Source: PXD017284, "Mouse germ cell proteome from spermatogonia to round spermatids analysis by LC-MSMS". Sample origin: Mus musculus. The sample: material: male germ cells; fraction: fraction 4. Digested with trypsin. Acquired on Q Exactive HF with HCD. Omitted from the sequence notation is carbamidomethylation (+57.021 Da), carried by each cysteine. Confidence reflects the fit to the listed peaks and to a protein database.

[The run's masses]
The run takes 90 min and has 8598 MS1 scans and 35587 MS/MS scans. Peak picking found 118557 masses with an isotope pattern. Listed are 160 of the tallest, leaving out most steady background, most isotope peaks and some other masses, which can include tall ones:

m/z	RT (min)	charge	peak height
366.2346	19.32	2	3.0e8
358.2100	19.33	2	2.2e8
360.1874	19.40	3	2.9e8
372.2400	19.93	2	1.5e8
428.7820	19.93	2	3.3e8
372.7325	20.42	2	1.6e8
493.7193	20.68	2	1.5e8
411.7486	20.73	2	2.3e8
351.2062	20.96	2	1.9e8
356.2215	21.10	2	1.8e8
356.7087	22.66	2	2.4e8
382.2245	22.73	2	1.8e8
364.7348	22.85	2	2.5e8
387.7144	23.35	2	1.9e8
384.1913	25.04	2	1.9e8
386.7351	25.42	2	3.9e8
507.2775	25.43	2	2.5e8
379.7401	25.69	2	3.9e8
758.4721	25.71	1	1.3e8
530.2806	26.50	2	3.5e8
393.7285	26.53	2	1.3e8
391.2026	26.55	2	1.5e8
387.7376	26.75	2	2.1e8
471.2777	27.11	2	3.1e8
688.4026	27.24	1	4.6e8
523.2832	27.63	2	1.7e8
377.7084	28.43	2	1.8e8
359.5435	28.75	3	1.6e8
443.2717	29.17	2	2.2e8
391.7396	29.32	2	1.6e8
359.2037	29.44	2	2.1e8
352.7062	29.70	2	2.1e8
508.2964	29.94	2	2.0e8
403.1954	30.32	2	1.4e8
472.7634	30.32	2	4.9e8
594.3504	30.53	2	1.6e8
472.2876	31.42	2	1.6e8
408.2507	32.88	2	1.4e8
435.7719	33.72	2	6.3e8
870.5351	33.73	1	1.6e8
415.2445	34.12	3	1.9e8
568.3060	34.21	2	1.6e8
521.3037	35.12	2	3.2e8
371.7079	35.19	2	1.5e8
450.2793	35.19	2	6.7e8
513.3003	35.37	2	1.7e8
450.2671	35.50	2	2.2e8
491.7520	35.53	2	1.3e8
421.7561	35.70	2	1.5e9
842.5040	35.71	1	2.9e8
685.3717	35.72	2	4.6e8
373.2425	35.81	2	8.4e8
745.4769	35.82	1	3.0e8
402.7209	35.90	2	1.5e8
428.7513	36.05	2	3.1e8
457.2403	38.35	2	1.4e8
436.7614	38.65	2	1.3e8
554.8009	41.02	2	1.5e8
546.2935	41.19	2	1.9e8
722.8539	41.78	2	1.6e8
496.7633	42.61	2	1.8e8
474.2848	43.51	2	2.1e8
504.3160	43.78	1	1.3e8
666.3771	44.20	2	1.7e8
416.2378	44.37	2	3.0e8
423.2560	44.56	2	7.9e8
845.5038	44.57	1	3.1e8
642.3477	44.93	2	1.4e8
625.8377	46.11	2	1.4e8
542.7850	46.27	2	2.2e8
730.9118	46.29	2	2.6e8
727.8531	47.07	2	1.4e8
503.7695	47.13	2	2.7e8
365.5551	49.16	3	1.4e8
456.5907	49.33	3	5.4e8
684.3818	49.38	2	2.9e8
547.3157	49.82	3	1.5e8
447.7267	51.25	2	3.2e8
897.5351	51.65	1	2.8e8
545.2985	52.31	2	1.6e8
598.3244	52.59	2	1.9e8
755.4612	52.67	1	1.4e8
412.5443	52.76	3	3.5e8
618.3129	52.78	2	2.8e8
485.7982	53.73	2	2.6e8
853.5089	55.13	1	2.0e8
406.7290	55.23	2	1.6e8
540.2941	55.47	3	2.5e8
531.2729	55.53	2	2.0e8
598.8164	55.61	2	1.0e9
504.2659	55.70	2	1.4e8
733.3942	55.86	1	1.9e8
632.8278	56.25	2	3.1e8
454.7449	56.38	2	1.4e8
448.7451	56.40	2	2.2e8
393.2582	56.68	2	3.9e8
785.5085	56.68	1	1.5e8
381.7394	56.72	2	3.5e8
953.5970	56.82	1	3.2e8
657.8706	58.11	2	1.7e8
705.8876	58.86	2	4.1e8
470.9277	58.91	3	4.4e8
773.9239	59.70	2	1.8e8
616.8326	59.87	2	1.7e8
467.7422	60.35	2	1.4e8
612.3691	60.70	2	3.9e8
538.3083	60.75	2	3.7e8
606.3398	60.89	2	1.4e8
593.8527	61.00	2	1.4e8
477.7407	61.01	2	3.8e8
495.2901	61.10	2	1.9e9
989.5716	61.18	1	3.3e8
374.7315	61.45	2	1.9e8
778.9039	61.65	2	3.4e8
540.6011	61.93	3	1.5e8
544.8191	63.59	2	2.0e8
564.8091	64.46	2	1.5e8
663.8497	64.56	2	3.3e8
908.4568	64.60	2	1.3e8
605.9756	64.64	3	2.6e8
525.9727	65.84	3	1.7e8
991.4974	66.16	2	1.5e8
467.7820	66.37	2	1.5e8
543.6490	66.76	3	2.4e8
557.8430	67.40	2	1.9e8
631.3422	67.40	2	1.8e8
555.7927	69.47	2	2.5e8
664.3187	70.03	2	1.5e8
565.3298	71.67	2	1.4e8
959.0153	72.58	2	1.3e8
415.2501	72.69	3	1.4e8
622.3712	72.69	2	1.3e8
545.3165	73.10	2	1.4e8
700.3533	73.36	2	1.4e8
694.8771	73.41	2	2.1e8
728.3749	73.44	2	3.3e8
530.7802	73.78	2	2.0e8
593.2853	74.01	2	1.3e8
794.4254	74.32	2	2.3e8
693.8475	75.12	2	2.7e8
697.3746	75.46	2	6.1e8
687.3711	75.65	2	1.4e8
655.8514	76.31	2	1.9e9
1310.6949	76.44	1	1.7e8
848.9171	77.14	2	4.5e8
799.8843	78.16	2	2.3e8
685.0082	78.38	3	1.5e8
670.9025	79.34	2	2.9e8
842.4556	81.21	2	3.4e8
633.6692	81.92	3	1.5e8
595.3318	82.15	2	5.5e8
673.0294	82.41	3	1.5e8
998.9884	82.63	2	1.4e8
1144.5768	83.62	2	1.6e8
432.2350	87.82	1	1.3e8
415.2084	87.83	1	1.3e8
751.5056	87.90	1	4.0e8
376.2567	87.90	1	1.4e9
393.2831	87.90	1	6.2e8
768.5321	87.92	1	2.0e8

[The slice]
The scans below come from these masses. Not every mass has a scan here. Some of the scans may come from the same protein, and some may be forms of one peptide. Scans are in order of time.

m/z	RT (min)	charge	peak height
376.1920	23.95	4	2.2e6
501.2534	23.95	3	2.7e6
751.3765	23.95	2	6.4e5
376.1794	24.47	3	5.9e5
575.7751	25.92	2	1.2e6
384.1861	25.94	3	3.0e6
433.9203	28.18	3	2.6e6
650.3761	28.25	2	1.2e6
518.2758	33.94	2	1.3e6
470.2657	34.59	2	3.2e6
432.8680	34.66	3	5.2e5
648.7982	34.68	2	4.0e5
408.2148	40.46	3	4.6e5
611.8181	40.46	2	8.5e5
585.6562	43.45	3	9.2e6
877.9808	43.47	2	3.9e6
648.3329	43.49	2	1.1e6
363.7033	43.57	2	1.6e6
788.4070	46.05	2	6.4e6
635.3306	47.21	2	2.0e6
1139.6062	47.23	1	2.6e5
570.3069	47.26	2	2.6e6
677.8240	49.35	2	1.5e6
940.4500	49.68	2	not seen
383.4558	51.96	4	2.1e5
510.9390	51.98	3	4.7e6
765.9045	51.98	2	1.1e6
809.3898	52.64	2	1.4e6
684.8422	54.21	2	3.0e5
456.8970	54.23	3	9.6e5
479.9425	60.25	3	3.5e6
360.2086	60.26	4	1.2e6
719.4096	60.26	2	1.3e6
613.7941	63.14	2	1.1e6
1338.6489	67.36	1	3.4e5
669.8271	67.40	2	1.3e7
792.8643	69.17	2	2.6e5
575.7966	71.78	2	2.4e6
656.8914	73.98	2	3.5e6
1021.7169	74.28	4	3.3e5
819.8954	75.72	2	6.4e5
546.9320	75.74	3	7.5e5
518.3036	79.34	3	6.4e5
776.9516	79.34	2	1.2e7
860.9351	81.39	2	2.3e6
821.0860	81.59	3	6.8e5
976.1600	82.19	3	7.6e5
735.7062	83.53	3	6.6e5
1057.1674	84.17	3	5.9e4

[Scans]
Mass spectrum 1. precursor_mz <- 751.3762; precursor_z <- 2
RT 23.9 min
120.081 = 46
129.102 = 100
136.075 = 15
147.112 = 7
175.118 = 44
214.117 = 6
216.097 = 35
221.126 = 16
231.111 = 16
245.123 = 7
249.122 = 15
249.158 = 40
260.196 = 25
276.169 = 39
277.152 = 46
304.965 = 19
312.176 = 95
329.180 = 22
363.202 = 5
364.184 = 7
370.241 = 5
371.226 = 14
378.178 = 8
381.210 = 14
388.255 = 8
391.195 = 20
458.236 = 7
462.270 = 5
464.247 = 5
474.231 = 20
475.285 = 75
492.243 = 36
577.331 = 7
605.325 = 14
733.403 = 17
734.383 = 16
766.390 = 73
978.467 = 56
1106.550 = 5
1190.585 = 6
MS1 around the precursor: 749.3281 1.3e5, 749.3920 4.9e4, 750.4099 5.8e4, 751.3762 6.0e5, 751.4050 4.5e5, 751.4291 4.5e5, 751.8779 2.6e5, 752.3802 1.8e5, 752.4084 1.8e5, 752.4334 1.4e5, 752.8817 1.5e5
Possible peptides:
#1 FTFKPDPNKDHR, very strong
Protein: Pseudouridylate synthase PUS7L (Pus7l, Q8CE46)
Matched peaks: y1 (175.118); y2 (312.176); y6 (766.390); y8 (978.467); b2 (249.122); b8^2 (474.231); b10 (1190.585); b2-18 (231.111); b3-18 (378.178); a2 (221.126); F immonium (120.081)

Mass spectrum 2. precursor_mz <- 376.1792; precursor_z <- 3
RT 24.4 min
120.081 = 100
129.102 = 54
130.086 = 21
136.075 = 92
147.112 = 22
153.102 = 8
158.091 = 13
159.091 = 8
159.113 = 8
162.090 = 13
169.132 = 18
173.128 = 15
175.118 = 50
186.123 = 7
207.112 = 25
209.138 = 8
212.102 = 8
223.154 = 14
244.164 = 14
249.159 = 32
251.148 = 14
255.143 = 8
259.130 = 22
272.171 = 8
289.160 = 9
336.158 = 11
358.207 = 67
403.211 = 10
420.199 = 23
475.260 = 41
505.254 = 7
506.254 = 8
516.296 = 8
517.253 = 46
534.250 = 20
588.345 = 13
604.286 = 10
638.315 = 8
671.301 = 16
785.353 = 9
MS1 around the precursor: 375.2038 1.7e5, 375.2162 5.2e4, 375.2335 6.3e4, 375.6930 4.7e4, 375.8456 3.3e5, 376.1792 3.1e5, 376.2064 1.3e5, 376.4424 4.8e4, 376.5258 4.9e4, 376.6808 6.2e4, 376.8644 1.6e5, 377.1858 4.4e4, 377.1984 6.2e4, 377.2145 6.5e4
Possible peptides:
#1 GSVPNHMMPR at M+1, very strong
Protein: Histone acetyltransferase p300 (Ep300, B2RWS6)
Matched peaks: y1 (175.118); y2 (272.171); y3 (403.211); y4 (534.250); y5^2 (336.158); y6 (785.353); y1-17 (158.091); y2-17 (255.143)

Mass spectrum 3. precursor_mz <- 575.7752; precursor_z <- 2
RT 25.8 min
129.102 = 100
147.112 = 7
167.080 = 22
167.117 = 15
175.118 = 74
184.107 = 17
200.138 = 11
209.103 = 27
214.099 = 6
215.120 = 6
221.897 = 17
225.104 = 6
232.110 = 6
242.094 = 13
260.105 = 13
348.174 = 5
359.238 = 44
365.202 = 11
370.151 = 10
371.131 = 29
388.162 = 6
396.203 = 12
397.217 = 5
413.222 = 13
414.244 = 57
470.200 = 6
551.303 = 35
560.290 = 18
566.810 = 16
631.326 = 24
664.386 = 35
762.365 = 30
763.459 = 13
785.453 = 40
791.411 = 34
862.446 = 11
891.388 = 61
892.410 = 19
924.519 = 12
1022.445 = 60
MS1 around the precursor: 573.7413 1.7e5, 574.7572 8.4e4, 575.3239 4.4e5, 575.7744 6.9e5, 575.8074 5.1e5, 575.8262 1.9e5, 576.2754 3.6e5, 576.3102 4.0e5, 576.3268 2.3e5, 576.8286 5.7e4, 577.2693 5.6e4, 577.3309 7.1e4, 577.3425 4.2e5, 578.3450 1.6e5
Possible peptides:
#1 KMEMAFHTR, very strong
Protein: Neurolysin, mitochondrial (Nln, Q91YP2)
Matched peaks: y1 (175.118); y3 (413.222); y4 (560.290); y5 (631.326); y6 (762.365); y8 (1022.445)
Probably mixed in: QMQVLHPAAR/2 at m/z 575.81, with b2 (260.105); b3 (388.162); y4 (414.244); y5 (551.303); y6 (664.386)

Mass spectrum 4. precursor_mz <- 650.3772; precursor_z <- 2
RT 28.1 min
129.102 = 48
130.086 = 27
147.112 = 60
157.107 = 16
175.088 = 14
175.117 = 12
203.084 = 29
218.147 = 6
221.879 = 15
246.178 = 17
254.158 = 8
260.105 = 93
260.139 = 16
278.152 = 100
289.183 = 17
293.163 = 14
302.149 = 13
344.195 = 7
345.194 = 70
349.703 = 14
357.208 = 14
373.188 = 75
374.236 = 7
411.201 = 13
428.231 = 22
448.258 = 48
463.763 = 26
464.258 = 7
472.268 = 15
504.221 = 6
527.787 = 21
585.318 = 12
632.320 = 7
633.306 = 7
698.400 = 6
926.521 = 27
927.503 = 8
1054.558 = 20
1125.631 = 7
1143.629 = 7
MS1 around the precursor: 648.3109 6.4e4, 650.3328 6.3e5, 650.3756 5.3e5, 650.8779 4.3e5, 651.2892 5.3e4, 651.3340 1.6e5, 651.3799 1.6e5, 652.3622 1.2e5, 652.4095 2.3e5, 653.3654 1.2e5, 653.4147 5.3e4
Possible peptides:
#1 RPPPHILDQVK, very strong
Protein: Integrator complex subunit 1 (Ints1, Q6P4S8)
Matched peaks: y1 (147.112); y2 (246.178); y3 (374.236); y10 (1143.629); b2 (254.158); b4 (448.258); b5 (585.318); b5^2 (293.163); b6 (698.400); b6^2 (349.703); b8 (926.521); b8^2 (463.763); b9 (1054.558); b9^2 (527.787); y1-18 (129.102); y1-17 (130.086); y3-17 (357.208); y10-18 (1125.631)

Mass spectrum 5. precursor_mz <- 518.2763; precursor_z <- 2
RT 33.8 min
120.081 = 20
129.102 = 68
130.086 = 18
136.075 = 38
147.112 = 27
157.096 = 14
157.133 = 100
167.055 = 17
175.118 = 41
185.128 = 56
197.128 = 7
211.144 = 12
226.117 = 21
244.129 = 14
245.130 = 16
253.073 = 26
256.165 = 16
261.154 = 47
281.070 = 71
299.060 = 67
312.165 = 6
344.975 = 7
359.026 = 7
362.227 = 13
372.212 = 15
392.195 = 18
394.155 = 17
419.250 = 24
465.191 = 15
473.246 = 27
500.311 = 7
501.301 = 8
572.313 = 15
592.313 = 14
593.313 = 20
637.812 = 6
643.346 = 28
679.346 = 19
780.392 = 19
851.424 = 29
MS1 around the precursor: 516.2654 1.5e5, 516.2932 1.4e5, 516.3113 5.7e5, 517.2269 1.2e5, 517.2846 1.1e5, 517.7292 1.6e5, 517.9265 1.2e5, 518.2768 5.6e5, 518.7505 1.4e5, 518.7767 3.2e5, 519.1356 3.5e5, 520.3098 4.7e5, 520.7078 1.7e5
Possible peptides:
#1 ALATSSINMK, very strong
Protein: EH domain-binding protein 1 (Ehbp1, Q69ZW3)
Matched peaks: y1 (147.112); y3 (392.195); y5 (592.313); y6 (679.346); y7 (780.392); y8 (851.424); b2 (185.128); b3 (256.165); y1-18 (129.102); y1-17 (130.086); a2 (157.133)

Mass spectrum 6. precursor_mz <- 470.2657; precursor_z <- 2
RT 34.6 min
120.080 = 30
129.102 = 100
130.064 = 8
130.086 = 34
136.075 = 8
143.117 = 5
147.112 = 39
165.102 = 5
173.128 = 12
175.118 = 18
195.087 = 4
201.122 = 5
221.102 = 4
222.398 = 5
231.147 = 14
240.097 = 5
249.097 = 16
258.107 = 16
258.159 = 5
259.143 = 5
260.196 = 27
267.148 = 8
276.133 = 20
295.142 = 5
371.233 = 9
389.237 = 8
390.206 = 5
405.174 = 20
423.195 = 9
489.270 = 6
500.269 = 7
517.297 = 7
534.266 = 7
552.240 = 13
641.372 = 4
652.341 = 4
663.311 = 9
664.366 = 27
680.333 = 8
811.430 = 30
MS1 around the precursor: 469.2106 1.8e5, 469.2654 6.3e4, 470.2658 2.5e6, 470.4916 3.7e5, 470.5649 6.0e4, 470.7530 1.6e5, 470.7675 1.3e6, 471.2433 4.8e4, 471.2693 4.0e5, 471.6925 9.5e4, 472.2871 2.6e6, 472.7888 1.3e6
Possible peptides:
#1 KFFQEIK, very strong
Protein: UBX domain-containing protein 6 (Ubxn6, Q99PL6)
Matched peaks: y1 (147.112); y2 (260.196); y3 (389.237); y4 (517.297); y5 (664.366); y6 (811.430); b5 (680.333); y1-18 (129.102); y1-17 (130.086); y4-17 (500.269); b2-18 (258.159); b2-17 (259.143); b4-17 (534.266); b4-18^2 (267.148); b5-17 (663.311); a5 (652.341); internal QE-18 (240.097); internal QE (258.107); internal FQ (276.133); internal FF (295.142); internal FQE (405.174); internal FFQE (552.240); F immonium (120.080)

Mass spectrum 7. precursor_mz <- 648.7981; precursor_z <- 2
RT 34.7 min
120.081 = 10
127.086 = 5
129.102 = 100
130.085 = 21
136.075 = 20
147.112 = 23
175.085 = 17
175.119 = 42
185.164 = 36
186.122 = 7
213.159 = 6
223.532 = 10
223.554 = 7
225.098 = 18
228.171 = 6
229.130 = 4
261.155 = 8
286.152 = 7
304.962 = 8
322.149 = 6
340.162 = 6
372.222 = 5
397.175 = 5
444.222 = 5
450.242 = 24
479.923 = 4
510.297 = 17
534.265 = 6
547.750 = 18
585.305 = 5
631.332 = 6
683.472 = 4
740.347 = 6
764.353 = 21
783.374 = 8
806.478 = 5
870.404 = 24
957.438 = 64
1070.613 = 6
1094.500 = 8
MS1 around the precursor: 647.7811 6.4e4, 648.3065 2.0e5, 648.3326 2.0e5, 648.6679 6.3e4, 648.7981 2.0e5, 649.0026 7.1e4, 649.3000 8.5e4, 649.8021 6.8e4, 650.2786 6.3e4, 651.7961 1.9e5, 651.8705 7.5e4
Possible peptides:
#1 TTHSSSTSWFR, very strong
Protein: Microtubule-actin cross-linking factor 1, isoforms 1/2/3/4 (Macf1, Q9QXZ0)
Matched peaks: y1 (175.119); y6 (783.374); y7 (870.404); y8 (957.438); y9 (1094.500); y9^2 (547.750); b3 (340.162); b3-18 (322.149); F immonium (120.081)

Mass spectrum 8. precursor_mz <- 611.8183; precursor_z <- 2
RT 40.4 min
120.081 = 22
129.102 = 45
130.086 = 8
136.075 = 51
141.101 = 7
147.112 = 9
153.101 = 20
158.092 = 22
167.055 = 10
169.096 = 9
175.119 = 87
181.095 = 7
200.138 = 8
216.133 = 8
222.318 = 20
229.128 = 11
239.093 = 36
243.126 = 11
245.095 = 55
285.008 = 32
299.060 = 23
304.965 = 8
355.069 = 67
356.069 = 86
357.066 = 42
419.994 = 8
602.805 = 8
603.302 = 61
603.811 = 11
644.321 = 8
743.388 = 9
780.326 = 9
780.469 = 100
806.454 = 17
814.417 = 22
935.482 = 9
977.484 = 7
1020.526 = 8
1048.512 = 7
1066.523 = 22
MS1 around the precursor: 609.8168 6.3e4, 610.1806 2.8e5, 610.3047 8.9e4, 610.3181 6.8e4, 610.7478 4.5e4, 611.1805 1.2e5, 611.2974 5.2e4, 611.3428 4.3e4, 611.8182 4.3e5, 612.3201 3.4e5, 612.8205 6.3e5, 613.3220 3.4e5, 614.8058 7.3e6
Possible peptides:
#1 RMENLVAYAR, very strong
Protein: Histone acetyltransferase p300 (Ep300, B2RWS6)
Matched peaks: y1 (175.119); y7 (806.454); y8 (935.482); y9 (1066.523); b5 (644.321); b6 (743.388); b7 (814.417); b8 (977.484); b9 (1048.512); y1-17 (158.092); y2-17 (229.128); a9 (1020.526); parent-18^2 (602.805); parent-17^2 (603.302); Y immonium (136.075)

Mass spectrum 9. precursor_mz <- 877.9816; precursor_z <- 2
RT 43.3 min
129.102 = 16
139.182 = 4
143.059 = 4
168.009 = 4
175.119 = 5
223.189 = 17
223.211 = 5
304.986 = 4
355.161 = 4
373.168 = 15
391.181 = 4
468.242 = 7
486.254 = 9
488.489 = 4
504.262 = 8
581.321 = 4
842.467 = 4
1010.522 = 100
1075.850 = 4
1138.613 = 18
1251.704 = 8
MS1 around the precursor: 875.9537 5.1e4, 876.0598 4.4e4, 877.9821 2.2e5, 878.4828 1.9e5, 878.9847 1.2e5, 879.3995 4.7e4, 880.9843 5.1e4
Possible peptides:
#1 TTSTLLKPAPSGLPSER, strong
Protein: Integrator complex subunit 1 (Ints1, Q6P4S8)
Matched peaks: y1 (175.119); y10 (1010.522); y11 (1138.613); y12 (1251.704); b4 (391.181); b5 (504.262); b4-18 (373.168); b5-18 (486.254)

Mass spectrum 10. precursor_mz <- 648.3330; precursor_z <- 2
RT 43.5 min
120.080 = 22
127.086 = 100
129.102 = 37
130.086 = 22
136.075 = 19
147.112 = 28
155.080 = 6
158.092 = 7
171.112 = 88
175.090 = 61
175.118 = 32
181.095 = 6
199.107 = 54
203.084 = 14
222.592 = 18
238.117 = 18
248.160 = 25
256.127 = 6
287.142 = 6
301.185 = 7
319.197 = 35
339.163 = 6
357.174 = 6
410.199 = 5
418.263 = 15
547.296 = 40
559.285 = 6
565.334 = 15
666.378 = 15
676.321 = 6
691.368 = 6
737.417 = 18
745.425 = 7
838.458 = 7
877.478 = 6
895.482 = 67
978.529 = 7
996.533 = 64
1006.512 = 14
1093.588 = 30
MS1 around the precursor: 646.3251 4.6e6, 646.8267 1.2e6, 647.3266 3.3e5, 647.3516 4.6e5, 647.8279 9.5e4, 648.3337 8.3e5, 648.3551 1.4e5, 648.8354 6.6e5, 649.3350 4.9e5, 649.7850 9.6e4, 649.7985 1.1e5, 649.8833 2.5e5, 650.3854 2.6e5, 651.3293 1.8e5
Possible peptides:
#1 AMPTGTATFVATK, very strong
Protein: Transforming growth factor-beta receptor-associated protein 1 (Tgfbrap1, Q3UR70)
Matched peaks: y1 (147.112); y2 (248.160); y3 (319.197); y4 (418.263); y5 (565.334); y6 (666.378); y7 (737.417); y8 (838.458); y9 (895.482); y10 (996.533); y11 (1093.588); y11^2 (547.296); b2 (203.084); y1-18 (129.102); y1-17 (130.086); y3-18 (301.185); y9-18 (877.478); y10-18 (978.529); a2 (175.090); internal VA (171.112); internal PT-18 (181.095); internal PT (199.107); internal PTG-18 (238.117); internal PTG (256.127); internal PTGT (357.174); F immonium (120.080)

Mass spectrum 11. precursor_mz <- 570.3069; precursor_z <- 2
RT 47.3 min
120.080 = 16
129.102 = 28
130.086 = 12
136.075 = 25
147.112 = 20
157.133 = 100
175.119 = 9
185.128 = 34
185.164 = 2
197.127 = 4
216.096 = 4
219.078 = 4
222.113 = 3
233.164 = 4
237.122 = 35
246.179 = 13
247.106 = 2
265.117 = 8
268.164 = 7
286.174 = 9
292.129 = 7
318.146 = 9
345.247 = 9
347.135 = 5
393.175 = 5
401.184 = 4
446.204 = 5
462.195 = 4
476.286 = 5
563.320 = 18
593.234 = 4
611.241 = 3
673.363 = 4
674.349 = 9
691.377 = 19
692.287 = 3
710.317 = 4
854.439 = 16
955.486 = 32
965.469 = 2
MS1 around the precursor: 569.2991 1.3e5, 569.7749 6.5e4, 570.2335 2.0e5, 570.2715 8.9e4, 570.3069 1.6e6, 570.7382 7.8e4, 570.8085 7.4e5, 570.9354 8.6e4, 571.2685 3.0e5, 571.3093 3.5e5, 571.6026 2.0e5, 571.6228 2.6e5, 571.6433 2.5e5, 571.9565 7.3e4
Possible peptides:
#1 AITYQSMVVK, very strong
Protein: Pseudouridylate synthase PUS7L (Pus7l, Q8CE46)
Matched peaks: y1 (147.112); y2 (246.179); y3 (345.247); y4 (476.286); y5 (563.320); y6 (691.377); y7 (854.439); y8 (955.486); b2 (185.128); b3 (286.174); y1-18 (129.102); y1-17 (130.086); y6-18 (673.363); y6-17 (674.349); b3-18 (268.164); a2 (157.133); internal QS (216.096); internal SM (219.078); internal TY-28 (237.122); internal TY-18 (247.106); internal TY (265.117); internal YQ (292.129); internal SMV (318.146); internal QSM (347.135); internal TYQ (393.175); internal QSMV (446.204); Y immonium (136.075)

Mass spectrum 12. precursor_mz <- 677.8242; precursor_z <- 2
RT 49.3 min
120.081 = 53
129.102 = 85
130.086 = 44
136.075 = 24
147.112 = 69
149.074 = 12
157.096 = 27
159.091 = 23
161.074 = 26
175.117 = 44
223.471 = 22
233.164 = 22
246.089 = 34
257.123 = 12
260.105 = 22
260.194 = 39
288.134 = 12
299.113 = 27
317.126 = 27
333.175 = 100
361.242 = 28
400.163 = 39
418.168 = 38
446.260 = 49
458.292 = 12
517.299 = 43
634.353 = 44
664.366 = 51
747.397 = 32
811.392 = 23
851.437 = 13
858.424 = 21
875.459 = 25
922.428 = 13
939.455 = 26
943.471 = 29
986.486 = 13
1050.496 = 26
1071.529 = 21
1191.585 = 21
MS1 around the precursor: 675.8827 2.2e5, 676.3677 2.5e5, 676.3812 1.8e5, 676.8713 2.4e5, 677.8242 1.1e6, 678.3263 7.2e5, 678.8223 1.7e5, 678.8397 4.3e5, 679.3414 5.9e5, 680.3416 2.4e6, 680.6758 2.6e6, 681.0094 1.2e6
Possible peptides:
#1 VGMQQM[Oxidation]FALGEK, very strong
Protein: Lysophosphatidic acid phosphatase type 6 (Acp6, Q8BP40)
Matched peaks: y1 (147.112); y3 (333.175); y4 (446.260); y5 (517.299); y6 (664.366); y7 (811.392); y8 (939.455); b2 (157.096); b3 (288.134); y1-17 (130.086); y7-64 (747.397); y8-64 (875.459); y8-17 (922.428); y9-17 (1050.496); y11-64 (1191.585); a2 (129.102); internal QQ (257.123); internal MQ (260.105); internal GMQ (317.126); F immonium (120.081)

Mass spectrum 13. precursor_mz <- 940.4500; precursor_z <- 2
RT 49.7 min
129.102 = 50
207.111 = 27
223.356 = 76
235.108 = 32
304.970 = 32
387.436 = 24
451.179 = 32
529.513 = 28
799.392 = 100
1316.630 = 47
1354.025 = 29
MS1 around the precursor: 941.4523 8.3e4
Possible peptides:
#1 YATDISSSQKPSFSFSK, strong
Protein: Adenomatous polyposis coli protein (Apc, Q61315)
Matched peaks: y7 (799.392); y12 (1316.630); b2 (235.108); b4 (451.179); y1-18 (129.102); a2 (207.111)

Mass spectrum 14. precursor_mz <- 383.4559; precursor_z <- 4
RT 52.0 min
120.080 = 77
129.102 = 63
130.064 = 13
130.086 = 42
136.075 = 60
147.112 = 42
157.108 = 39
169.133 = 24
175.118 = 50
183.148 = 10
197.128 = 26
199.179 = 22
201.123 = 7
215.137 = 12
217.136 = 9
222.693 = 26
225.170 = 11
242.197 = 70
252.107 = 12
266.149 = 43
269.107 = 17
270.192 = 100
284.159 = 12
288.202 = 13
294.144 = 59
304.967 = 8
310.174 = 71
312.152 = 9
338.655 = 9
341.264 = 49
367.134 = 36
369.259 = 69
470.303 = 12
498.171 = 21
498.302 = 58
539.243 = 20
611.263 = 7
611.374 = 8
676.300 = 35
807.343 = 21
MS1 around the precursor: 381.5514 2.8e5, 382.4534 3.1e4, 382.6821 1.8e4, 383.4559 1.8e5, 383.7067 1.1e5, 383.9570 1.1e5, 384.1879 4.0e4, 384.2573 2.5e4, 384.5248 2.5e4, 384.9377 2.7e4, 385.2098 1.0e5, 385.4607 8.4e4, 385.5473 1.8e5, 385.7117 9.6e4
Possible peptides:
#1 RLVELLMHNDYK, very strong
Protein: Importin subunit alpha-7 (Kpna6, O35345) (or a close relative)
Matched peaks: y1 (147.112); y2 (310.174); y4 (539.243); y5 (676.300); y5^2 (338.655); y6 (807.343); b2 (270.192); b3 (369.259); b4 (498.302); y1-18 (129.102); y1-17 (130.086); a2 (242.197); a3 (341.264); a4 (470.303); internal HN (252.107); internal MH (269.107); internal HND (367.134); internal MHND (498.171); Y immonium (136.075)

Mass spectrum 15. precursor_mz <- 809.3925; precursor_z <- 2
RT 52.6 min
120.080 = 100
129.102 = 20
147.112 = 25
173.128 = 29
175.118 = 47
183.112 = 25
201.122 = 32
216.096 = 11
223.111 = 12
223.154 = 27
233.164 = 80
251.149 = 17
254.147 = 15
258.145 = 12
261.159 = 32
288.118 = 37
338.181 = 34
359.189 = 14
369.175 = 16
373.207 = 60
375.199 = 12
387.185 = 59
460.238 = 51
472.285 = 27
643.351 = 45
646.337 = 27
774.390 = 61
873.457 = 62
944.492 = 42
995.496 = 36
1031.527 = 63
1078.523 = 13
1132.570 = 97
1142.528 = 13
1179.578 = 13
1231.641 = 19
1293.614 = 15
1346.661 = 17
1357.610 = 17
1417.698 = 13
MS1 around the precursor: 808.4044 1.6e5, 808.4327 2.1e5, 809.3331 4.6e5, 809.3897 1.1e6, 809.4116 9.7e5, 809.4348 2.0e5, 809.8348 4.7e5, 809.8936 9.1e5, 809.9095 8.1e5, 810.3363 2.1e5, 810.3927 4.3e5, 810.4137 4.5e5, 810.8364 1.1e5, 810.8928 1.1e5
Possible peptides:
#1 FLNTM[Oxidation]SVYSVSPEK, very strong
Protein: Lysophosphatidic acid phosphatase type 6 (Acp6, Q8BP40)
Matched peaks: y1 (147.112); y3 (373.207); y4 (460.238); y6 (646.337); y9 (995.496); y10 (1142.528); y12 (1357.610); b2 (261.159); b3 (375.199); y1-18 (129.102); y2-18 (258.145); y11-64 (1179.578); a2 (233.164); F immonium (120.080)
Probably mixed in: VTADVTSAVMGNPVTR/2 at m/z 809.41, with y1 (175.118); b2 (201.122); b4 (387.185); y4 (472.285); y6 (643.351); y7 (774.390); y8 (873.457); y9 (944.492); y10 (1031.527); y11 (1132.570); y12 (1231.641); y13 (1346.661); y14 (1417.698)

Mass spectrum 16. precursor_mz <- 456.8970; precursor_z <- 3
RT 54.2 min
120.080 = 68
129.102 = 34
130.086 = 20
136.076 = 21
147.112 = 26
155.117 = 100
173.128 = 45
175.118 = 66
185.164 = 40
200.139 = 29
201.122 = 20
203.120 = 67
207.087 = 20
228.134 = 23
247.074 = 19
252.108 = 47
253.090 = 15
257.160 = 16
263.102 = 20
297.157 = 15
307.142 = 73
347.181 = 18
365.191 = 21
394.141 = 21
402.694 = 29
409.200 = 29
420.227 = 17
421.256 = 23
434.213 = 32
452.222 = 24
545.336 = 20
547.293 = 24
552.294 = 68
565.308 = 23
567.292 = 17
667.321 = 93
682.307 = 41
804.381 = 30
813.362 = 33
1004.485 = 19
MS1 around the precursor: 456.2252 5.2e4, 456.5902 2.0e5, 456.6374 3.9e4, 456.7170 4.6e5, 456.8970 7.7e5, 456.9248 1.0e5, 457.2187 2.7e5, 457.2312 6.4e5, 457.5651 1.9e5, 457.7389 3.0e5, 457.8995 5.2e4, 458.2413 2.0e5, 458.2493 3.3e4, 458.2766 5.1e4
Possible peptides:
#1 HNLSLHDMFVR, very strong
Protein: Forkhead box protein M1 (Foxm1, O08696)
Matched peaks: y1 (175.118); y3 (421.256); y4 (552.294); y5 (667.321); y6 (804.381); y6^2 (402.694); y8 (1004.485); b2 (252.108); b3 (365.191); b4 (452.222); b5 (565.308); b7^2 (409.200); y2-17 (257.160); b3-18 (347.181); b4-18 (434.213); b5-18 (547.293); internal LS-28 (173.128); internal NL-28 (200.139); internal LS (201.122); internal NL (228.134); internal DM (247.074); internal HD (253.090); internal DMF (394.141); F immonium (120.080)

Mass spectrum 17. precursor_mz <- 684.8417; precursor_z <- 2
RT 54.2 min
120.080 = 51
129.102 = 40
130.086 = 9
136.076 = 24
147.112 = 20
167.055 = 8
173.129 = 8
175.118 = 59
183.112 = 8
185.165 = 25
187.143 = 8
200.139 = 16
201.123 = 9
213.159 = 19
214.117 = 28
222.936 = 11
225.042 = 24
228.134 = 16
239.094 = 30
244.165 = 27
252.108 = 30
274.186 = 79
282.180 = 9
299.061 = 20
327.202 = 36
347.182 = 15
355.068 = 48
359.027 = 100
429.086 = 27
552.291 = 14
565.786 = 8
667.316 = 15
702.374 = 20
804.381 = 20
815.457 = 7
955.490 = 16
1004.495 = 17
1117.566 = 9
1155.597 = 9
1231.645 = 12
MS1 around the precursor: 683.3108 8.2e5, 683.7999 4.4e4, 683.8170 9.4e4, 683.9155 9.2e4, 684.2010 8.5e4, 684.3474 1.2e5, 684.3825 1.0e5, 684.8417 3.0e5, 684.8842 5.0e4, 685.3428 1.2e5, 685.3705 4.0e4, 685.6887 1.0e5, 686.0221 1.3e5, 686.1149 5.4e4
Same neutral mass as scan 16, in a different charge state and at about the same time. Shared peaks include that scan's b2, y1, y4, y5, y6 and y8.
Possible peptides:
#1 HNLSLHDMFVR, very strong
Protein: Forkhead box protein M1 (Foxm1, O08696)
Matched peaks: y1 (175.118); y2 (274.186); y4 (552.291); y5 (667.316); y6 (804.381); y8 (1004.495); y9 (1117.566); y10 (1231.645); b2 (252.108); b6 (702.374); b3-18 (347.182); F immonium (120.080)

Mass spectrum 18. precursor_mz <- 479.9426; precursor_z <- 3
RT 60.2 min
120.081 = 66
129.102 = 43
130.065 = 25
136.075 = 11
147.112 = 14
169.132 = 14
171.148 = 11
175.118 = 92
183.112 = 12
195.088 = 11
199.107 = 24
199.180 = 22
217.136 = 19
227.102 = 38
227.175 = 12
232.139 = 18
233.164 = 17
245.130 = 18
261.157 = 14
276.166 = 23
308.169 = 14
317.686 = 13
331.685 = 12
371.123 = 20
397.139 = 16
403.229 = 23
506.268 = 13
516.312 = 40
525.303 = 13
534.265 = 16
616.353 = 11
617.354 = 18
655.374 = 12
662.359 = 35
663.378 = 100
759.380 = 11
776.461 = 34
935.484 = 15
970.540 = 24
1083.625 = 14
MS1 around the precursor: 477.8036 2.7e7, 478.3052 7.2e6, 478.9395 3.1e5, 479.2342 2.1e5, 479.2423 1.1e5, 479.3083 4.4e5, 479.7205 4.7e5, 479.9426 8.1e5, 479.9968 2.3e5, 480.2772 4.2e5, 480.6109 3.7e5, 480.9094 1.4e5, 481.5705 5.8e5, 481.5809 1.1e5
Possible peptides:
#1 KPEIGHIFLLDR, very strong
Protein: Vacuolar protein sorting-associated protein 33B (Vps33b, P59016)
Matched peaks: y1 (175.118); y3 (403.229); y4 (516.312); y5 (663.378); y6 (776.461); y8 (970.540); y9 (1083.625); b5 (525.303); b6 (662.359); b6^2 (331.685); internal GH (195.088); internal PE-28 (199.107); internal LL-28 (199.180); internal PE (227.102); internal LL (227.175); internal IF-28 (233.164); internal IF (261.157); internal IGH (308.169); internal PEIGH (534.265); F immonium (120.081)

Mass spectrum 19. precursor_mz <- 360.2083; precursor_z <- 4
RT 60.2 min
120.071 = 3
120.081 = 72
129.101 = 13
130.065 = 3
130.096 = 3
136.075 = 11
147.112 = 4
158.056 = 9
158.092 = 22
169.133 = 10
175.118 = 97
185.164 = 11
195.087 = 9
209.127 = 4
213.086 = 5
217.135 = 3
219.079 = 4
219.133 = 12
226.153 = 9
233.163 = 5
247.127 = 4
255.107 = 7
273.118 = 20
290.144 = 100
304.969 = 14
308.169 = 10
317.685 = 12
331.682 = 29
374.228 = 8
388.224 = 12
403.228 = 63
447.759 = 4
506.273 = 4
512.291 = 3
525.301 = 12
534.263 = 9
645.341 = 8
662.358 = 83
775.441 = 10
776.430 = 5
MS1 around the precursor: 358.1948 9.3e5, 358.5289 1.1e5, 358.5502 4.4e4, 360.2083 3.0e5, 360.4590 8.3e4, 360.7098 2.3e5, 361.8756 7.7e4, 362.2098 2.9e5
The same neutral mass as scan 18, at another charge and at about the same time. Recurring here: scan 18's b5, b6, b6^2, y1 and y3.
Possible peptides:
#1 KPEIGHIFLLDR, very strong
Protein: Vacuolar protein sorting-associated protein 33B (Vps33b, P59016)
Matched peaks: y1 (175.118); y2 (290.144); y3 (403.228); b2 (226.153); b5 (525.301); b6 (662.358); b6^2 (331.682); b7 (775.441); b7^2 (388.224); y1-17 (158.092); y2-17 (273.118); b2-17 (209.127); internal GH (195.087); internal IGH (308.169); internal PEIGH (534.263); F immonium (120.081)

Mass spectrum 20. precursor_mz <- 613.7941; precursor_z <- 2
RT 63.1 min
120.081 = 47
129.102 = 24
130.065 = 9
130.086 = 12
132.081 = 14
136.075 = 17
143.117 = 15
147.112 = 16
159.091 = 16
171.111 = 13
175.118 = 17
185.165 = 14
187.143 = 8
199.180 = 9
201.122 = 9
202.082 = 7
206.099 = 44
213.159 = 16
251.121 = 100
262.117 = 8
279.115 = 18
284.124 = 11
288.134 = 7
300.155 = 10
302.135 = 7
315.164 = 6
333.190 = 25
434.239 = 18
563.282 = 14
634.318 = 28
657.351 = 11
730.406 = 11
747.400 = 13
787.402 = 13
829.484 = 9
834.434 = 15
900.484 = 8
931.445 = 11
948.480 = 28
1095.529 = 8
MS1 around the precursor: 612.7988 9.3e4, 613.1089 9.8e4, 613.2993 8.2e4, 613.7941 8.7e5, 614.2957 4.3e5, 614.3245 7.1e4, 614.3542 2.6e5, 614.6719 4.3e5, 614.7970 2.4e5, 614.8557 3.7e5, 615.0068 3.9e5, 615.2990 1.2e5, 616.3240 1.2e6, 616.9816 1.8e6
Possible peptides:
#1 MFNSIAETWK, very strong
Protein: Protein FAN (Nsmaf, O35242)
Matched peaks: y1 (147.112); y2 (333.190); y3 (434.239); y4 (563.282); y5 (634.318); y6 (747.400); y7 (834.434); y8 (948.480); b2 (279.115); y1-18 (129.102); y1-17 (130.086); y8-17 (931.445); a2 (251.121); internal SI (201.122); internal NS (202.082); internal FN (262.117); internal AET-18 (284.124); internal TW (288.134); internal AET (302.135); internal NSI (315.164); F immonium (120.081); W immonium (159.091)

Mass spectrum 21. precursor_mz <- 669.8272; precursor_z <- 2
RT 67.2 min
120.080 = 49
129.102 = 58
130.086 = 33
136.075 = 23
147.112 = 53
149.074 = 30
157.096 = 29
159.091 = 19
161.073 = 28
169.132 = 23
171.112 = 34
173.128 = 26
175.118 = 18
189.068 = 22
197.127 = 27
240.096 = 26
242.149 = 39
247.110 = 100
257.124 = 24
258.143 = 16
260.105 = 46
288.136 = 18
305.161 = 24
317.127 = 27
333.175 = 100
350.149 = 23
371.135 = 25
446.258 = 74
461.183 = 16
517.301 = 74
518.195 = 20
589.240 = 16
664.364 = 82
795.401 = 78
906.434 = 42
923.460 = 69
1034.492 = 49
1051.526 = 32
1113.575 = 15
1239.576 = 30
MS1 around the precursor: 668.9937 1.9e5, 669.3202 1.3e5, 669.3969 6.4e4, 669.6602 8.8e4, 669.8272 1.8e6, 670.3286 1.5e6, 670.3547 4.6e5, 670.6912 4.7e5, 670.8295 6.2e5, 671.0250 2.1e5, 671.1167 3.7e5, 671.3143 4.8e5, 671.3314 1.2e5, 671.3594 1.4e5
Compared with scan 12, this peptide measures about 15.99 Da lighter. Shared peaks include scan 12's b2, b3, y1, y3, y4 and y6. Shifted by that mass: that scan's y7 to 795.401, y8 to 923.460.
Possible peptides:
#1 VGMQQMFALGEK, very strong
Protein: Lysophosphatidic acid phosphatase type 6 (Acp6, Q8BP40)
Matched peaks: y1 (147.112); y3 (333.175); y4 (446.258); y6 (664.364); y7 (795.401); y8 (923.460); y9 (1051.526); y11 (1239.576); b2 (157.096); b3 (288.136); y1-17 (130.086); y2-18 (258.143); y8-17 (906.434); y9-17 (1034.492); a2 (129.102); internal GM-28 (161.073); internal LG (171.112); internal GM (189.068); internal ALG (242.149); internal QQ (257.124); internal MQ (260.105); internal GMQ (317.127); internal MFA (350.149); F immonium (120.080)

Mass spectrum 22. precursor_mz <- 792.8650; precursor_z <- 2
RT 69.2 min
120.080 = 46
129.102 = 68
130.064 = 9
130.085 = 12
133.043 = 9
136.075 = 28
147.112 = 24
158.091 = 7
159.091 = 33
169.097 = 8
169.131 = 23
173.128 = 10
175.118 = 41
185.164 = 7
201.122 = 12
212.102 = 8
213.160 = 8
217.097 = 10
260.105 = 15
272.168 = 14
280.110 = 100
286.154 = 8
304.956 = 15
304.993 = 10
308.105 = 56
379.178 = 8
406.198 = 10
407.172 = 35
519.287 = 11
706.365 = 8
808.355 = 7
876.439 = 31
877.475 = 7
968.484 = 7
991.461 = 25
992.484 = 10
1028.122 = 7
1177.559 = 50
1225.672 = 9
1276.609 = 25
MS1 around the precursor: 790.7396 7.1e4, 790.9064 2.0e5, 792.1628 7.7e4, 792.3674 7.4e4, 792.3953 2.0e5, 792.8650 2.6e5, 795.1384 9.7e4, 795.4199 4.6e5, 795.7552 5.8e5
Possible peptides:
#1 CFVWDGNSVLSGSR at M+1, very strong
Protein: Protein FAN (Nsmaf, O35242)
Matched peaks: y1 (175.118); y4 (406.198); y5 (519.287); y9 (876.439); y10 (991.461); y11 (1177.559); y12 (1276.609); b2 (308.105); b3 (407.172); y1-17 (158.091); a1 (133.043); a2 (280.110); a3 (379.178); internal LS-28 (173.128); internal VL-28 (185.164); internal LS (201.122); internal VL (213.160); internal VW (286.154); F immonium (120.080); W immonium (159.091)

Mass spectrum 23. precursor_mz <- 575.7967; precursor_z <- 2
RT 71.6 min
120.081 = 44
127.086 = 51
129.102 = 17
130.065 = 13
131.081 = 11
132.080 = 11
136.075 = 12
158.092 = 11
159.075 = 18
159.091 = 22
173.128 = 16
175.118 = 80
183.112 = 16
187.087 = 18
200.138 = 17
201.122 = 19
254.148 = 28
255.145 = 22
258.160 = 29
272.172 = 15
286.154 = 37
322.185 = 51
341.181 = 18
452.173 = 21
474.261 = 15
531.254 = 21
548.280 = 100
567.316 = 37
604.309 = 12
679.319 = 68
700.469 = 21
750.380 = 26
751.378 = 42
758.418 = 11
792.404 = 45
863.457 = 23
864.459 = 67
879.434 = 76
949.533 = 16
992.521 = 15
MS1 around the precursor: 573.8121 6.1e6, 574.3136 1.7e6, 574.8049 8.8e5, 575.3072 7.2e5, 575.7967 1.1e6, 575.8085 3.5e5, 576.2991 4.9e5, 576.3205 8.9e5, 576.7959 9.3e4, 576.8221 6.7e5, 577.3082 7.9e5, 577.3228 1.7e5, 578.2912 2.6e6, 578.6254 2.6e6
Possible peptides:
#1 GTLSLMPEFR, very strong
Protein: Pseudouridylate synthase PUS7L (Pus7l, Q8CE46)
Matched peaks: y1 (175.118); y2 (322.185); y4 (548.280); y5 (679.319); y6 (792.404); y7 (879.434); y8 (992.521); b2 (159.075); y1-17 (158.092); y4-17 (531.254); b3-18 (254.148); b4-18 (341.181); a2 (131.081); internal LS-28 (173.128); internal LS-18 (183.112); internal LS (201.122); F immonium (120.081)

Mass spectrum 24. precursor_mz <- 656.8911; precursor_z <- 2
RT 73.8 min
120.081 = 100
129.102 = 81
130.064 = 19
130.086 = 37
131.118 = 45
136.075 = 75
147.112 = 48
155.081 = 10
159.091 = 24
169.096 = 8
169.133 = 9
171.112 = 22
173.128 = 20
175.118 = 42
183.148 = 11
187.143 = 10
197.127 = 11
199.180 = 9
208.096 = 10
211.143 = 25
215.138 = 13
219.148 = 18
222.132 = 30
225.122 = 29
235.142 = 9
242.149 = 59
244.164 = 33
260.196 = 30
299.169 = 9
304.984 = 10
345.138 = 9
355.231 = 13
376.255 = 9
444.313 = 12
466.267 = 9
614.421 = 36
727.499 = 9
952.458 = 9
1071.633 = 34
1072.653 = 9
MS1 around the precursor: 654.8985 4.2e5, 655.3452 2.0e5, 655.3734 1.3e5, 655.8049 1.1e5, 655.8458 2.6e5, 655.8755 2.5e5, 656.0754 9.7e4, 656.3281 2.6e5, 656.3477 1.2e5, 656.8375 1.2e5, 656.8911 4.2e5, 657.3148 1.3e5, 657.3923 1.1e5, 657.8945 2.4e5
Possible peptides:
#1 IQTDQIGLALLK, very strong
Protein: Pseudouridylate synthase PUS7L (Pus7l, Q8CE46)
Matched peaks: y1 (147.112); y2 (260.196); y4 (444.313); y6 (614.421); y7 (727.499); y10 (1071.633); b2 (242.149); y1-18 (129.102); y1-17 (130.086); b2-17 (225.122); internal QIG (299.169); internal QTD (345.138); internal IGLA (355.231)

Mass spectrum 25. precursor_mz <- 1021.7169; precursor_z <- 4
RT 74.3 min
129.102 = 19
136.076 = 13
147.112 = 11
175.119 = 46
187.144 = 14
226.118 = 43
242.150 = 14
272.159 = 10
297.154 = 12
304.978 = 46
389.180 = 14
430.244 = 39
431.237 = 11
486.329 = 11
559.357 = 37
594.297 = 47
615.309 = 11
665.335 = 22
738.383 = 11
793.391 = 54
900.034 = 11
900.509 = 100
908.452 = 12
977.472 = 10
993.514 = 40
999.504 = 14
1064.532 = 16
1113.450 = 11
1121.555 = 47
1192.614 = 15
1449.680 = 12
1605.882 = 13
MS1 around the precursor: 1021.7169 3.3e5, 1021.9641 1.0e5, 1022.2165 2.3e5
Possible peptides:
#1 MQHHMQQMQQGNMGQMGQLPQALGAEAGASLQAYQQR at M+1, moderate
Protein: Histone acetyltransferase p300 (Ep300, B2RWS6), if the peptide is right
Matched peaks: y1 (175.119); y3 (431.237); y4 (594.297); y5 (665.335); y6 (793.391); y8 (993.514); y9 (1064.532); y10 (1121.555); y11 (1192.614); y14 (1449.680); internal PQ (226.118); internal QL (242.150); internal ASL (272.159); internal PQA (297.154); Y immonium (136.076)

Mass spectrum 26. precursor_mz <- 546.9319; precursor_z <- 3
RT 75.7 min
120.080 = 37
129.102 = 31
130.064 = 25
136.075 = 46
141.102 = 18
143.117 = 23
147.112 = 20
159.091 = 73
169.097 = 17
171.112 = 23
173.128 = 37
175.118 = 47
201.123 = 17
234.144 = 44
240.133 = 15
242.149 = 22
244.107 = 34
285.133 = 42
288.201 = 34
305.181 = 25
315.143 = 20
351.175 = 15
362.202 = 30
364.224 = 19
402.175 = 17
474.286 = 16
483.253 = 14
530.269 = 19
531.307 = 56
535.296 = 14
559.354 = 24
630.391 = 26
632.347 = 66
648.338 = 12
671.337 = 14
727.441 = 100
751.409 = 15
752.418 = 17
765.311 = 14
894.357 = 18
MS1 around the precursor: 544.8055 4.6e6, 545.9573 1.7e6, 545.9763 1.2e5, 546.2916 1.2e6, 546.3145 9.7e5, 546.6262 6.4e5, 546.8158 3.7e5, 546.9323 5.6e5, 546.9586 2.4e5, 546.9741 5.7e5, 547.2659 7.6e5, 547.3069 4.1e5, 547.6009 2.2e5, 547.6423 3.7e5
Possible peptides:
#1 FHSTYEELTGWLR, very strong
Protein: Microtubule-actin cross-linking factor 1, isoforms 1/2/3/4 (Macf1, Q9QXZ0)
Matched peaks: y1 (175.118); y2 (288.201); y4 (531.307); y5 (632.347); b2 (285.133); b6 (765.311); b7 (894.357); F immonium (120.080); Y immonium (136.075); W immonium (159.091)
Probably mixed in: SLEQNVQLPAALLSR/3 at m/z 546.97, with b2 (201.123); y5 (559.354); y6 (630.391); b6 (671.337); y7 (727.441)

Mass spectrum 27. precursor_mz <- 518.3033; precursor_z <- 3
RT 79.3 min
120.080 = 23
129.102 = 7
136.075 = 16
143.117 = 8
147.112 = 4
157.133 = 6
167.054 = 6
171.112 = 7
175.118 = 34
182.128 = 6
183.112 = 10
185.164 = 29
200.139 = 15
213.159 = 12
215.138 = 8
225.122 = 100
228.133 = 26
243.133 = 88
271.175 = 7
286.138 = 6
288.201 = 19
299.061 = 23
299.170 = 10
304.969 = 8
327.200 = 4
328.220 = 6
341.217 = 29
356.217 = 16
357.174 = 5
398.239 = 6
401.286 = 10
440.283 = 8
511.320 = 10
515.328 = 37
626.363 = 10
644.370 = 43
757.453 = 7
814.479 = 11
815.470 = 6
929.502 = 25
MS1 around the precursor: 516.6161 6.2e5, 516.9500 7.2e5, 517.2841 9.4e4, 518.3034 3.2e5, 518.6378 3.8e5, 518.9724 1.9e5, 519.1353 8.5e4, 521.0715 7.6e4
Possible peptides:
#1 IVQVALN[Deamidated]GLENILR, very strong
Protein: Importin subunit alpha-7 (Kpna6, O35345) (or a close relative)
Matched peaks: y1 (175.118); y2 (288.201); y3 (401.286); y4 (515.328); y5 (644.370); y6 (757.453); y7 (814.479); y8 (929.502); b2 (213.159); b3 (341.217); b4 (440.283); b5 (511.320); y2-17 (271.175); y5-18 (626.363); a2 (185.164); internal VA-28 (143.117); internal VA (171.112); internal VQ-28 (200.139); internal LE-28 (215.138); internal LE-18 (225.122); internal VQ (228.133); internal LE (243.133); internal LN[Deamidated]G (286.138); internal QVA (299.170); internal VQV (327.200); internal LEN (357.174); internal VQVA (398.239)

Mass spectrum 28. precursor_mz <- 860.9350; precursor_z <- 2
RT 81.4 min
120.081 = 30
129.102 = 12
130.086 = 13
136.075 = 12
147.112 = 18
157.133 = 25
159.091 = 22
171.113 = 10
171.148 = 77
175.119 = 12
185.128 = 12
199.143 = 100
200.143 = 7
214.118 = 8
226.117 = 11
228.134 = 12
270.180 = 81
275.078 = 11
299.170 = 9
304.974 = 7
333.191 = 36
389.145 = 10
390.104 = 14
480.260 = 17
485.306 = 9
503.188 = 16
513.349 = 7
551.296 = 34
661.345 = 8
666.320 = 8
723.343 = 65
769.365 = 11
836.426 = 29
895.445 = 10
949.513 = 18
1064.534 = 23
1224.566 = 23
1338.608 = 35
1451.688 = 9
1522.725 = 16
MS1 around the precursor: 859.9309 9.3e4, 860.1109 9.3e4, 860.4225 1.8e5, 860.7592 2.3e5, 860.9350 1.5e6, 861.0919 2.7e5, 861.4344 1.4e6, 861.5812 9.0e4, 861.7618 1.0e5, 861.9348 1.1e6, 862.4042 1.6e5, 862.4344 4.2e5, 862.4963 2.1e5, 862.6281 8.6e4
Possible peptides:
#1 VVALNCDLIGDAFWK, very strong
Protein: Probable tRNA(His) guanylyltransferase (Thg1l, Q9CY52)
Matched peaks: y1 (147.112); y2 (333.191); y3 (480.260); y4 (551.296); y5 (666.320); y6 (723.343); y7 (836.426); y8 (949.513); y9 (1064.534); y10 (1224.566); y11 (1338.608); y12 (1451.688); y13 (1522.725); b2 (199.143); b3 (270.180); y1-18 (129.102); y1-17 (130.086); a2 (171.148); internal AL-28 (157.133); internal VA (171.113); internal AL (185.128); internal LN (228.134); internal NC (275.078); internal ALN (299.170); internal CDL (389.145); internal NCD (390.104); internal LNCD (503.188); F immonium (120.081); W immonium (159.091)

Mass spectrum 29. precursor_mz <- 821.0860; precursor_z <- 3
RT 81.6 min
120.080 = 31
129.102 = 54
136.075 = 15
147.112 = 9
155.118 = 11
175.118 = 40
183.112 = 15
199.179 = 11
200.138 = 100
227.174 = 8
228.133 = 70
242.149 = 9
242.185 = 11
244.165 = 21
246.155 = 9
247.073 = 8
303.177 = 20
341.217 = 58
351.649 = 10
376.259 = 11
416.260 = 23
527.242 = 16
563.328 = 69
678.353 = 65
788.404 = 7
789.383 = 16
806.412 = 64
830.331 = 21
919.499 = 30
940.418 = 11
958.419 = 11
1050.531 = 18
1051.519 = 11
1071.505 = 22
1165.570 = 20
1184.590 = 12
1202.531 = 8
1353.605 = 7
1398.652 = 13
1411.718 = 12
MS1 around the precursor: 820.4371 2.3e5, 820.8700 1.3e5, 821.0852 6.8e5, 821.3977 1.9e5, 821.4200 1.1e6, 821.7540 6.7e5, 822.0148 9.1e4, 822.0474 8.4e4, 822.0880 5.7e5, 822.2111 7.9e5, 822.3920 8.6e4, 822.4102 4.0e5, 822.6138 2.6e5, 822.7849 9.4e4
Possible peptides:
#1 NLILKPGGSLDGMDMLQN[Deamidated]FLQR, very strong
Protein: Neurolysin, mitochondrial (Nln, Q91YP2)
Matched peaks: y1 (175.118); y2 (303.177); y3 (416.260); y4 (563.328); y5 (678.353); y6 (806.412); y7 (919.499); y8 (1050.531); y9 (1165.570); b2 (228.133); b3 (341.217); b14 (1411.718); y6-17 (789.383); a2 (200.138); internal LI-28 (199.179); internal LI (227.174); internal LQ (242.149); internal LK (242.185); internal MD (247.073); internal PGGSLD (527.242); F immonium (120.080)

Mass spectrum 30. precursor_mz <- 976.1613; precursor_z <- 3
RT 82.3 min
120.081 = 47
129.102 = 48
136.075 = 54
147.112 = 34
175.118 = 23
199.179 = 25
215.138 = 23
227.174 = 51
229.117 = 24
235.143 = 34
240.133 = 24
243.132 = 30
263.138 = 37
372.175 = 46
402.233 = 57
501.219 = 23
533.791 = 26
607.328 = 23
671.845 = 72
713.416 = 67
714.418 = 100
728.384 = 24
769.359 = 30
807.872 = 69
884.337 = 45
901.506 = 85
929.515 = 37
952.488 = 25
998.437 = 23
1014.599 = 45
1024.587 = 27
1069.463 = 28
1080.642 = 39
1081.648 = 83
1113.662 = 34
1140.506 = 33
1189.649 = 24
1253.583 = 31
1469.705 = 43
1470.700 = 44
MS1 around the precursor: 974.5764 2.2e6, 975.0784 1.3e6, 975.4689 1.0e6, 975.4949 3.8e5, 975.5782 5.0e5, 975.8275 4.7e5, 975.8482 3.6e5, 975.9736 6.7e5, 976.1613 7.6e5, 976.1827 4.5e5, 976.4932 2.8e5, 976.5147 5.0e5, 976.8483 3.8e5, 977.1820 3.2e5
Possible peptides:
#1 VFRPSALASHFELPSDFFSLTAEEVK at M+2, weak
Protein: UBX domain-containing protein 6 (Ubxn6, Q99PL6), if the peptide is right
Matched peaks: y1 (147.112); y13 (1469.705); b9 (929.515); b10^2 (533.791); b11^2 (607.328); b12^2 (671.845); b13^2 (728.384); y1-18 (129.102); F immonium (120.081); y13+i (1470.700)

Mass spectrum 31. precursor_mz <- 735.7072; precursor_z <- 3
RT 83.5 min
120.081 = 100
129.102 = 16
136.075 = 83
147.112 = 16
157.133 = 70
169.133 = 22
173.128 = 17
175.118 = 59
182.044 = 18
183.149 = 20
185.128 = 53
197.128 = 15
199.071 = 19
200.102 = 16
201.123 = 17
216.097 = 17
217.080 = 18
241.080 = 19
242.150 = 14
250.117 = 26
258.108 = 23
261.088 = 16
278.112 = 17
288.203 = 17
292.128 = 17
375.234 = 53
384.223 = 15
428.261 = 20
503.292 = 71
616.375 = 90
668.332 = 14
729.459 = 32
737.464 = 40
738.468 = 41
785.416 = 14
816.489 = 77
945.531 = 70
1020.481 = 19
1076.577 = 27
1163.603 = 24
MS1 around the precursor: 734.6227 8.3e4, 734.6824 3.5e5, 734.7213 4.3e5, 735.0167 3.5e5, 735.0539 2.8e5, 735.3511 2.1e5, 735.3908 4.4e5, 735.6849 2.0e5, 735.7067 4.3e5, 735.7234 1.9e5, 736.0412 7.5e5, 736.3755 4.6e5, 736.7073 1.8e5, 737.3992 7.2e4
Possible peptides:
#1 AIAQSQSVQESMESLLQSIR, very strong
Protein: Microtubule-actin cross-linking factor 1, isoforms 1/2/3/4 (Macf1, Q9QXZ0)
Matched peaks: y1 (175.118); y2 (288.203); y3 (375.234); y4 (503.292); y5 (616.375); y6 (729.459); y7 (816.489); y8 (945.531); y9 (1076.577); y10 (1163.603); b2 (185.128); b4 (384.223); b8 (785.416); b7-18 (668.332); a2 (157.133); internal SL-28 (173.128); internal ES-18 (199.071); internal AQ (200.102); internal SL (201.123); internal QS (216.097); internal ES (217.080); internal LQ (242.150); internal QE (258.108); internal ME (261.088)

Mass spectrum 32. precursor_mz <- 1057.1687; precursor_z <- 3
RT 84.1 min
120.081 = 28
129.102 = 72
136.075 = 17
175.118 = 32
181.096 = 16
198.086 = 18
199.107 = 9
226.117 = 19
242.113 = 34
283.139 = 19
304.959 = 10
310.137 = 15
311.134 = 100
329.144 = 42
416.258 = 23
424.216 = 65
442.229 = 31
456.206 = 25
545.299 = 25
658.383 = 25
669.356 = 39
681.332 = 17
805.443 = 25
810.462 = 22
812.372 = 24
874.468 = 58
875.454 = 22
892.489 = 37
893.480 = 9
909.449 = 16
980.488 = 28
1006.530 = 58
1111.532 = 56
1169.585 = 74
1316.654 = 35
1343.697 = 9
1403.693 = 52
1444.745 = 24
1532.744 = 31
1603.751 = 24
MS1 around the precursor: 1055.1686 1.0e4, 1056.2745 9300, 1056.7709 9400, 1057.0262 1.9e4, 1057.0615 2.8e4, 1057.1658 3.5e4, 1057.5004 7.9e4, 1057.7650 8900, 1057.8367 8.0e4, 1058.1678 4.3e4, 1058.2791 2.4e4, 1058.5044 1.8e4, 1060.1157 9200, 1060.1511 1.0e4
Possible peptides:
#1 GNKPDFHLAMPTEQAESFYNSFLEQLR, very strong
Protein: D-aminoacyl-tRNA deacylase 1 (Dtd1, Q9DD18)
Matched peaks: y1 (175.118); y3 (416.258); y4 (545.299); y5 (658.383); y6 (805.443); y7 (892.489); y8 (1006.530); y9 (1169.585); y10 (1316.654); y11 (1403.693); y12 (1532.744); y13 (1603.751); b8 (909.449); b9 (980.488); b10 (1111.532); y7-18 (874.468); y7-17 (875.454); b3-17 (283.139); internal PT-18 (181.096); internal PT (199.107); internal EQA-18 (311.134); internal EQA (329.144); internal PTEQ (456.206); internal PDFHLA (681.332); F immonium (120.081); Y immonium (136.075)

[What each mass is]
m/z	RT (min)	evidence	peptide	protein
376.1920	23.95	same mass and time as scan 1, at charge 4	FTFKPDPNKDHR	Pus7l
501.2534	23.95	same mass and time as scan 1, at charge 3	FTFKPDPNKDHR	Pus7l
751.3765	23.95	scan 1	FTFKPDPNKDHR	Pus7l
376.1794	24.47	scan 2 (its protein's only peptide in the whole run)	GSVPNHMMPR at M+1	Ep300 (rests on one peptide)
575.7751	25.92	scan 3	KMEMAFHTR	Nln
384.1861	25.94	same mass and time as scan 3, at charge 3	KMEMAFHTR	Nln
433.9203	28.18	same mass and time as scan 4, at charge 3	RPPPHILDQVK	Ints1
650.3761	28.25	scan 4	RPPPHILDQVK	Ints1
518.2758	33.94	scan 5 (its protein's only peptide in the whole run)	ALATSSINMK	Ehbp1 (rests on one peptide)
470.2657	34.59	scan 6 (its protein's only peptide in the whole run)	KFFQEIK	Ubxn6 (rests on one peptide)
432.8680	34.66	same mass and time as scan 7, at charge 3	TTHSSSTSWFR	Macf1
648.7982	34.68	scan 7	TTHSSSTSWFR	Macf1
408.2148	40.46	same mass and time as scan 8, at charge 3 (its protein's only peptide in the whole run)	RMENLVAYAR	Ep300 (rests on one peptide)
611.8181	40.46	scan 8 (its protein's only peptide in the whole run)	RMENLVAYAR	Ep300 (rests on one peptide)
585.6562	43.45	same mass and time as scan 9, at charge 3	TTSTLLKPAPSGLPSER	Ints1
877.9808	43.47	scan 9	TTSTLLKPAPSGLPSER	Ints1
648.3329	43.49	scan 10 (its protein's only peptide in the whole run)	AMPTGTATFVATK	Tgfbrap1 (rests on one peptide)
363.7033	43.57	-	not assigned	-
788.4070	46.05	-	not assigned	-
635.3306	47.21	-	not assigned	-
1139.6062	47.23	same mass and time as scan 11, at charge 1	AITYQSMVVK	Pus7l
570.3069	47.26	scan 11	AITYQSMVVK	Pus7l
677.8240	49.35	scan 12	VGMQQM[Oxidation]FALGEK	Acp6
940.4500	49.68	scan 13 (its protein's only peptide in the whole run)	YATDISSSQKPSFSFSK	Apc (rests on one peptide)
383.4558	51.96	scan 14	RLVELLMHNDYK	Kpna6 (or a close relative)
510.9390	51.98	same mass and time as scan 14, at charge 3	RLVELLMHNDYK	Kpna6 (or a close relative)
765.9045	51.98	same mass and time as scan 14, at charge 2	RLVELLMHNDYK	Kpna6 (or a close relative)
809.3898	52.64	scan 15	FLNTM[Oxidation]SVYSVSPEK	Acp6
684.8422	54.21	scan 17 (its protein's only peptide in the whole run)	HNLSLHDMFVR	Foxm1 (rests on one peptide)
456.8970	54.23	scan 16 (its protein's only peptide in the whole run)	HNLSLHDMFVR	Foxm1 (rests on one peptide)
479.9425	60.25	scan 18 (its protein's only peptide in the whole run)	KPEIGHIFLLDR	Vps33b (rests on one peptide)
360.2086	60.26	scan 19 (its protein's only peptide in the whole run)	KPEIGHIFLLDR	Vps33b (rests on one peptide)
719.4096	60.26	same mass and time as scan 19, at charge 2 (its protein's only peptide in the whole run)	KPEIGHIFLLDR	Vps33b (rests on one peptide)
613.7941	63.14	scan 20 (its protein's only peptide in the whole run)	MFNSIAETWK	Nsmaf (rests on one peptide)
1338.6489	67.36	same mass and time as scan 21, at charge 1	VGMQQMFALGEK	Acp6
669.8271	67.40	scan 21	VGMQQMFALGEK	Acp6
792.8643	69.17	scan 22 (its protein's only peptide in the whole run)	CFVWDGNSVLSGSR at M+1	Nsmaf (rests on one peptide)
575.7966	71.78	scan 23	GTLSLMPEFR	Pus7l
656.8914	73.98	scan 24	IQTDQIGLALLK	Pus7l
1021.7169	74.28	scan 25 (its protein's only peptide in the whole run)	MQHHMQQMQQGNMGQMGQLPQALGAEAGASLQAYQQR at M+1 (uncertain)	Ep300, if the peptide is right (rests on one peptide)
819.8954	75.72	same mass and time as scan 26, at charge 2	FHSTYEELTGWLR	Macf1
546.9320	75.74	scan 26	FHSTYEELTGWLR	Macf1
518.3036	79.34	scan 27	IVQVALN[Deamidated]GLENILR	Kpna6 (or a close relative)
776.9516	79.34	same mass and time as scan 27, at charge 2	IVQVALN[Deamidated]GLENILR	Kpna6 (or a close relative)
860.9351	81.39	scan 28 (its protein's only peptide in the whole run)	VVALNCDLIGDAFWK	Thg1l (rests on one peptide)
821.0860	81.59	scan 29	NLILKPGGSLDGMDMLQN[Deamidated]FLQR	Nln
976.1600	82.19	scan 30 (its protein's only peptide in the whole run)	VFRPSALASHFELPSDFFSLTAEEVK at M+2 (uncertain)	Ubxn6, if the peptide is right (rests on one peptide)
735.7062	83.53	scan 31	AIAQSQSVQESMESLLQSIR	Macf1
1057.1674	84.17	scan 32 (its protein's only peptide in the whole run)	GNKPDFHLAMPTEQAESFYNSFLEQLR	Dtd1 (rests on one peptide)

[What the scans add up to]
- Scans 1, 11, 23 and 24: 4 peptides of Pseudouridylate synthase PUS7L (Pus7l, Q8CE46). These scans cover residues 232-243, 342-351, 440-451 and 486-495 of its 702 residues.
- Scans 2 and 8: 2 peptides of Histone acetyltransferase p300 (Ep300, B2RWS6). These scans cover residues 605-614 and 697-706 of its 2412 residues. Scan 25 may belong here too.
- Scans 3 and 29: 2 peptides of Neurolysin, mitochondrial (Nln, Q91YP2). These scans cover residues 263-271 and 667-688 of its 704 residues.
- Scans 4 and 9: 2 peptides of Integrator complex subunit 1 (Ints1, Q6P4S8). These scans cover residues 41-57 and 846-856 of its 2195 residues.
- Scans 7, 26 and 31: 3 peptides of Microtubule-actin cross-linking factor 1, isoforms 1/2/3/4 (Macf1, Q9QXZ0). These scans cover residues 556-566, 4072-4091 and 5526-5538 of its 7354 residues.
- Scans 12, 15 and 21: 2 peptides of Lysophosphatidic acid phosphatase type 6 (Acp6, Q8BP40). These scans cover residues 120-131 and 390-403 of its 418 residues.
- Scans 14 and 27: 2 peptides of Importin subunit alpha-7 (Kpna6, O35345). These scans cover residues 298-309 and 437-450 of its 536 residues. Each could also come from a close relative.
- Scans 20 and 22: 2 peptides of Protein FAN (Nsmaf, O35242). These scans cover residues 424-433 and 854-867 of its 920 residues.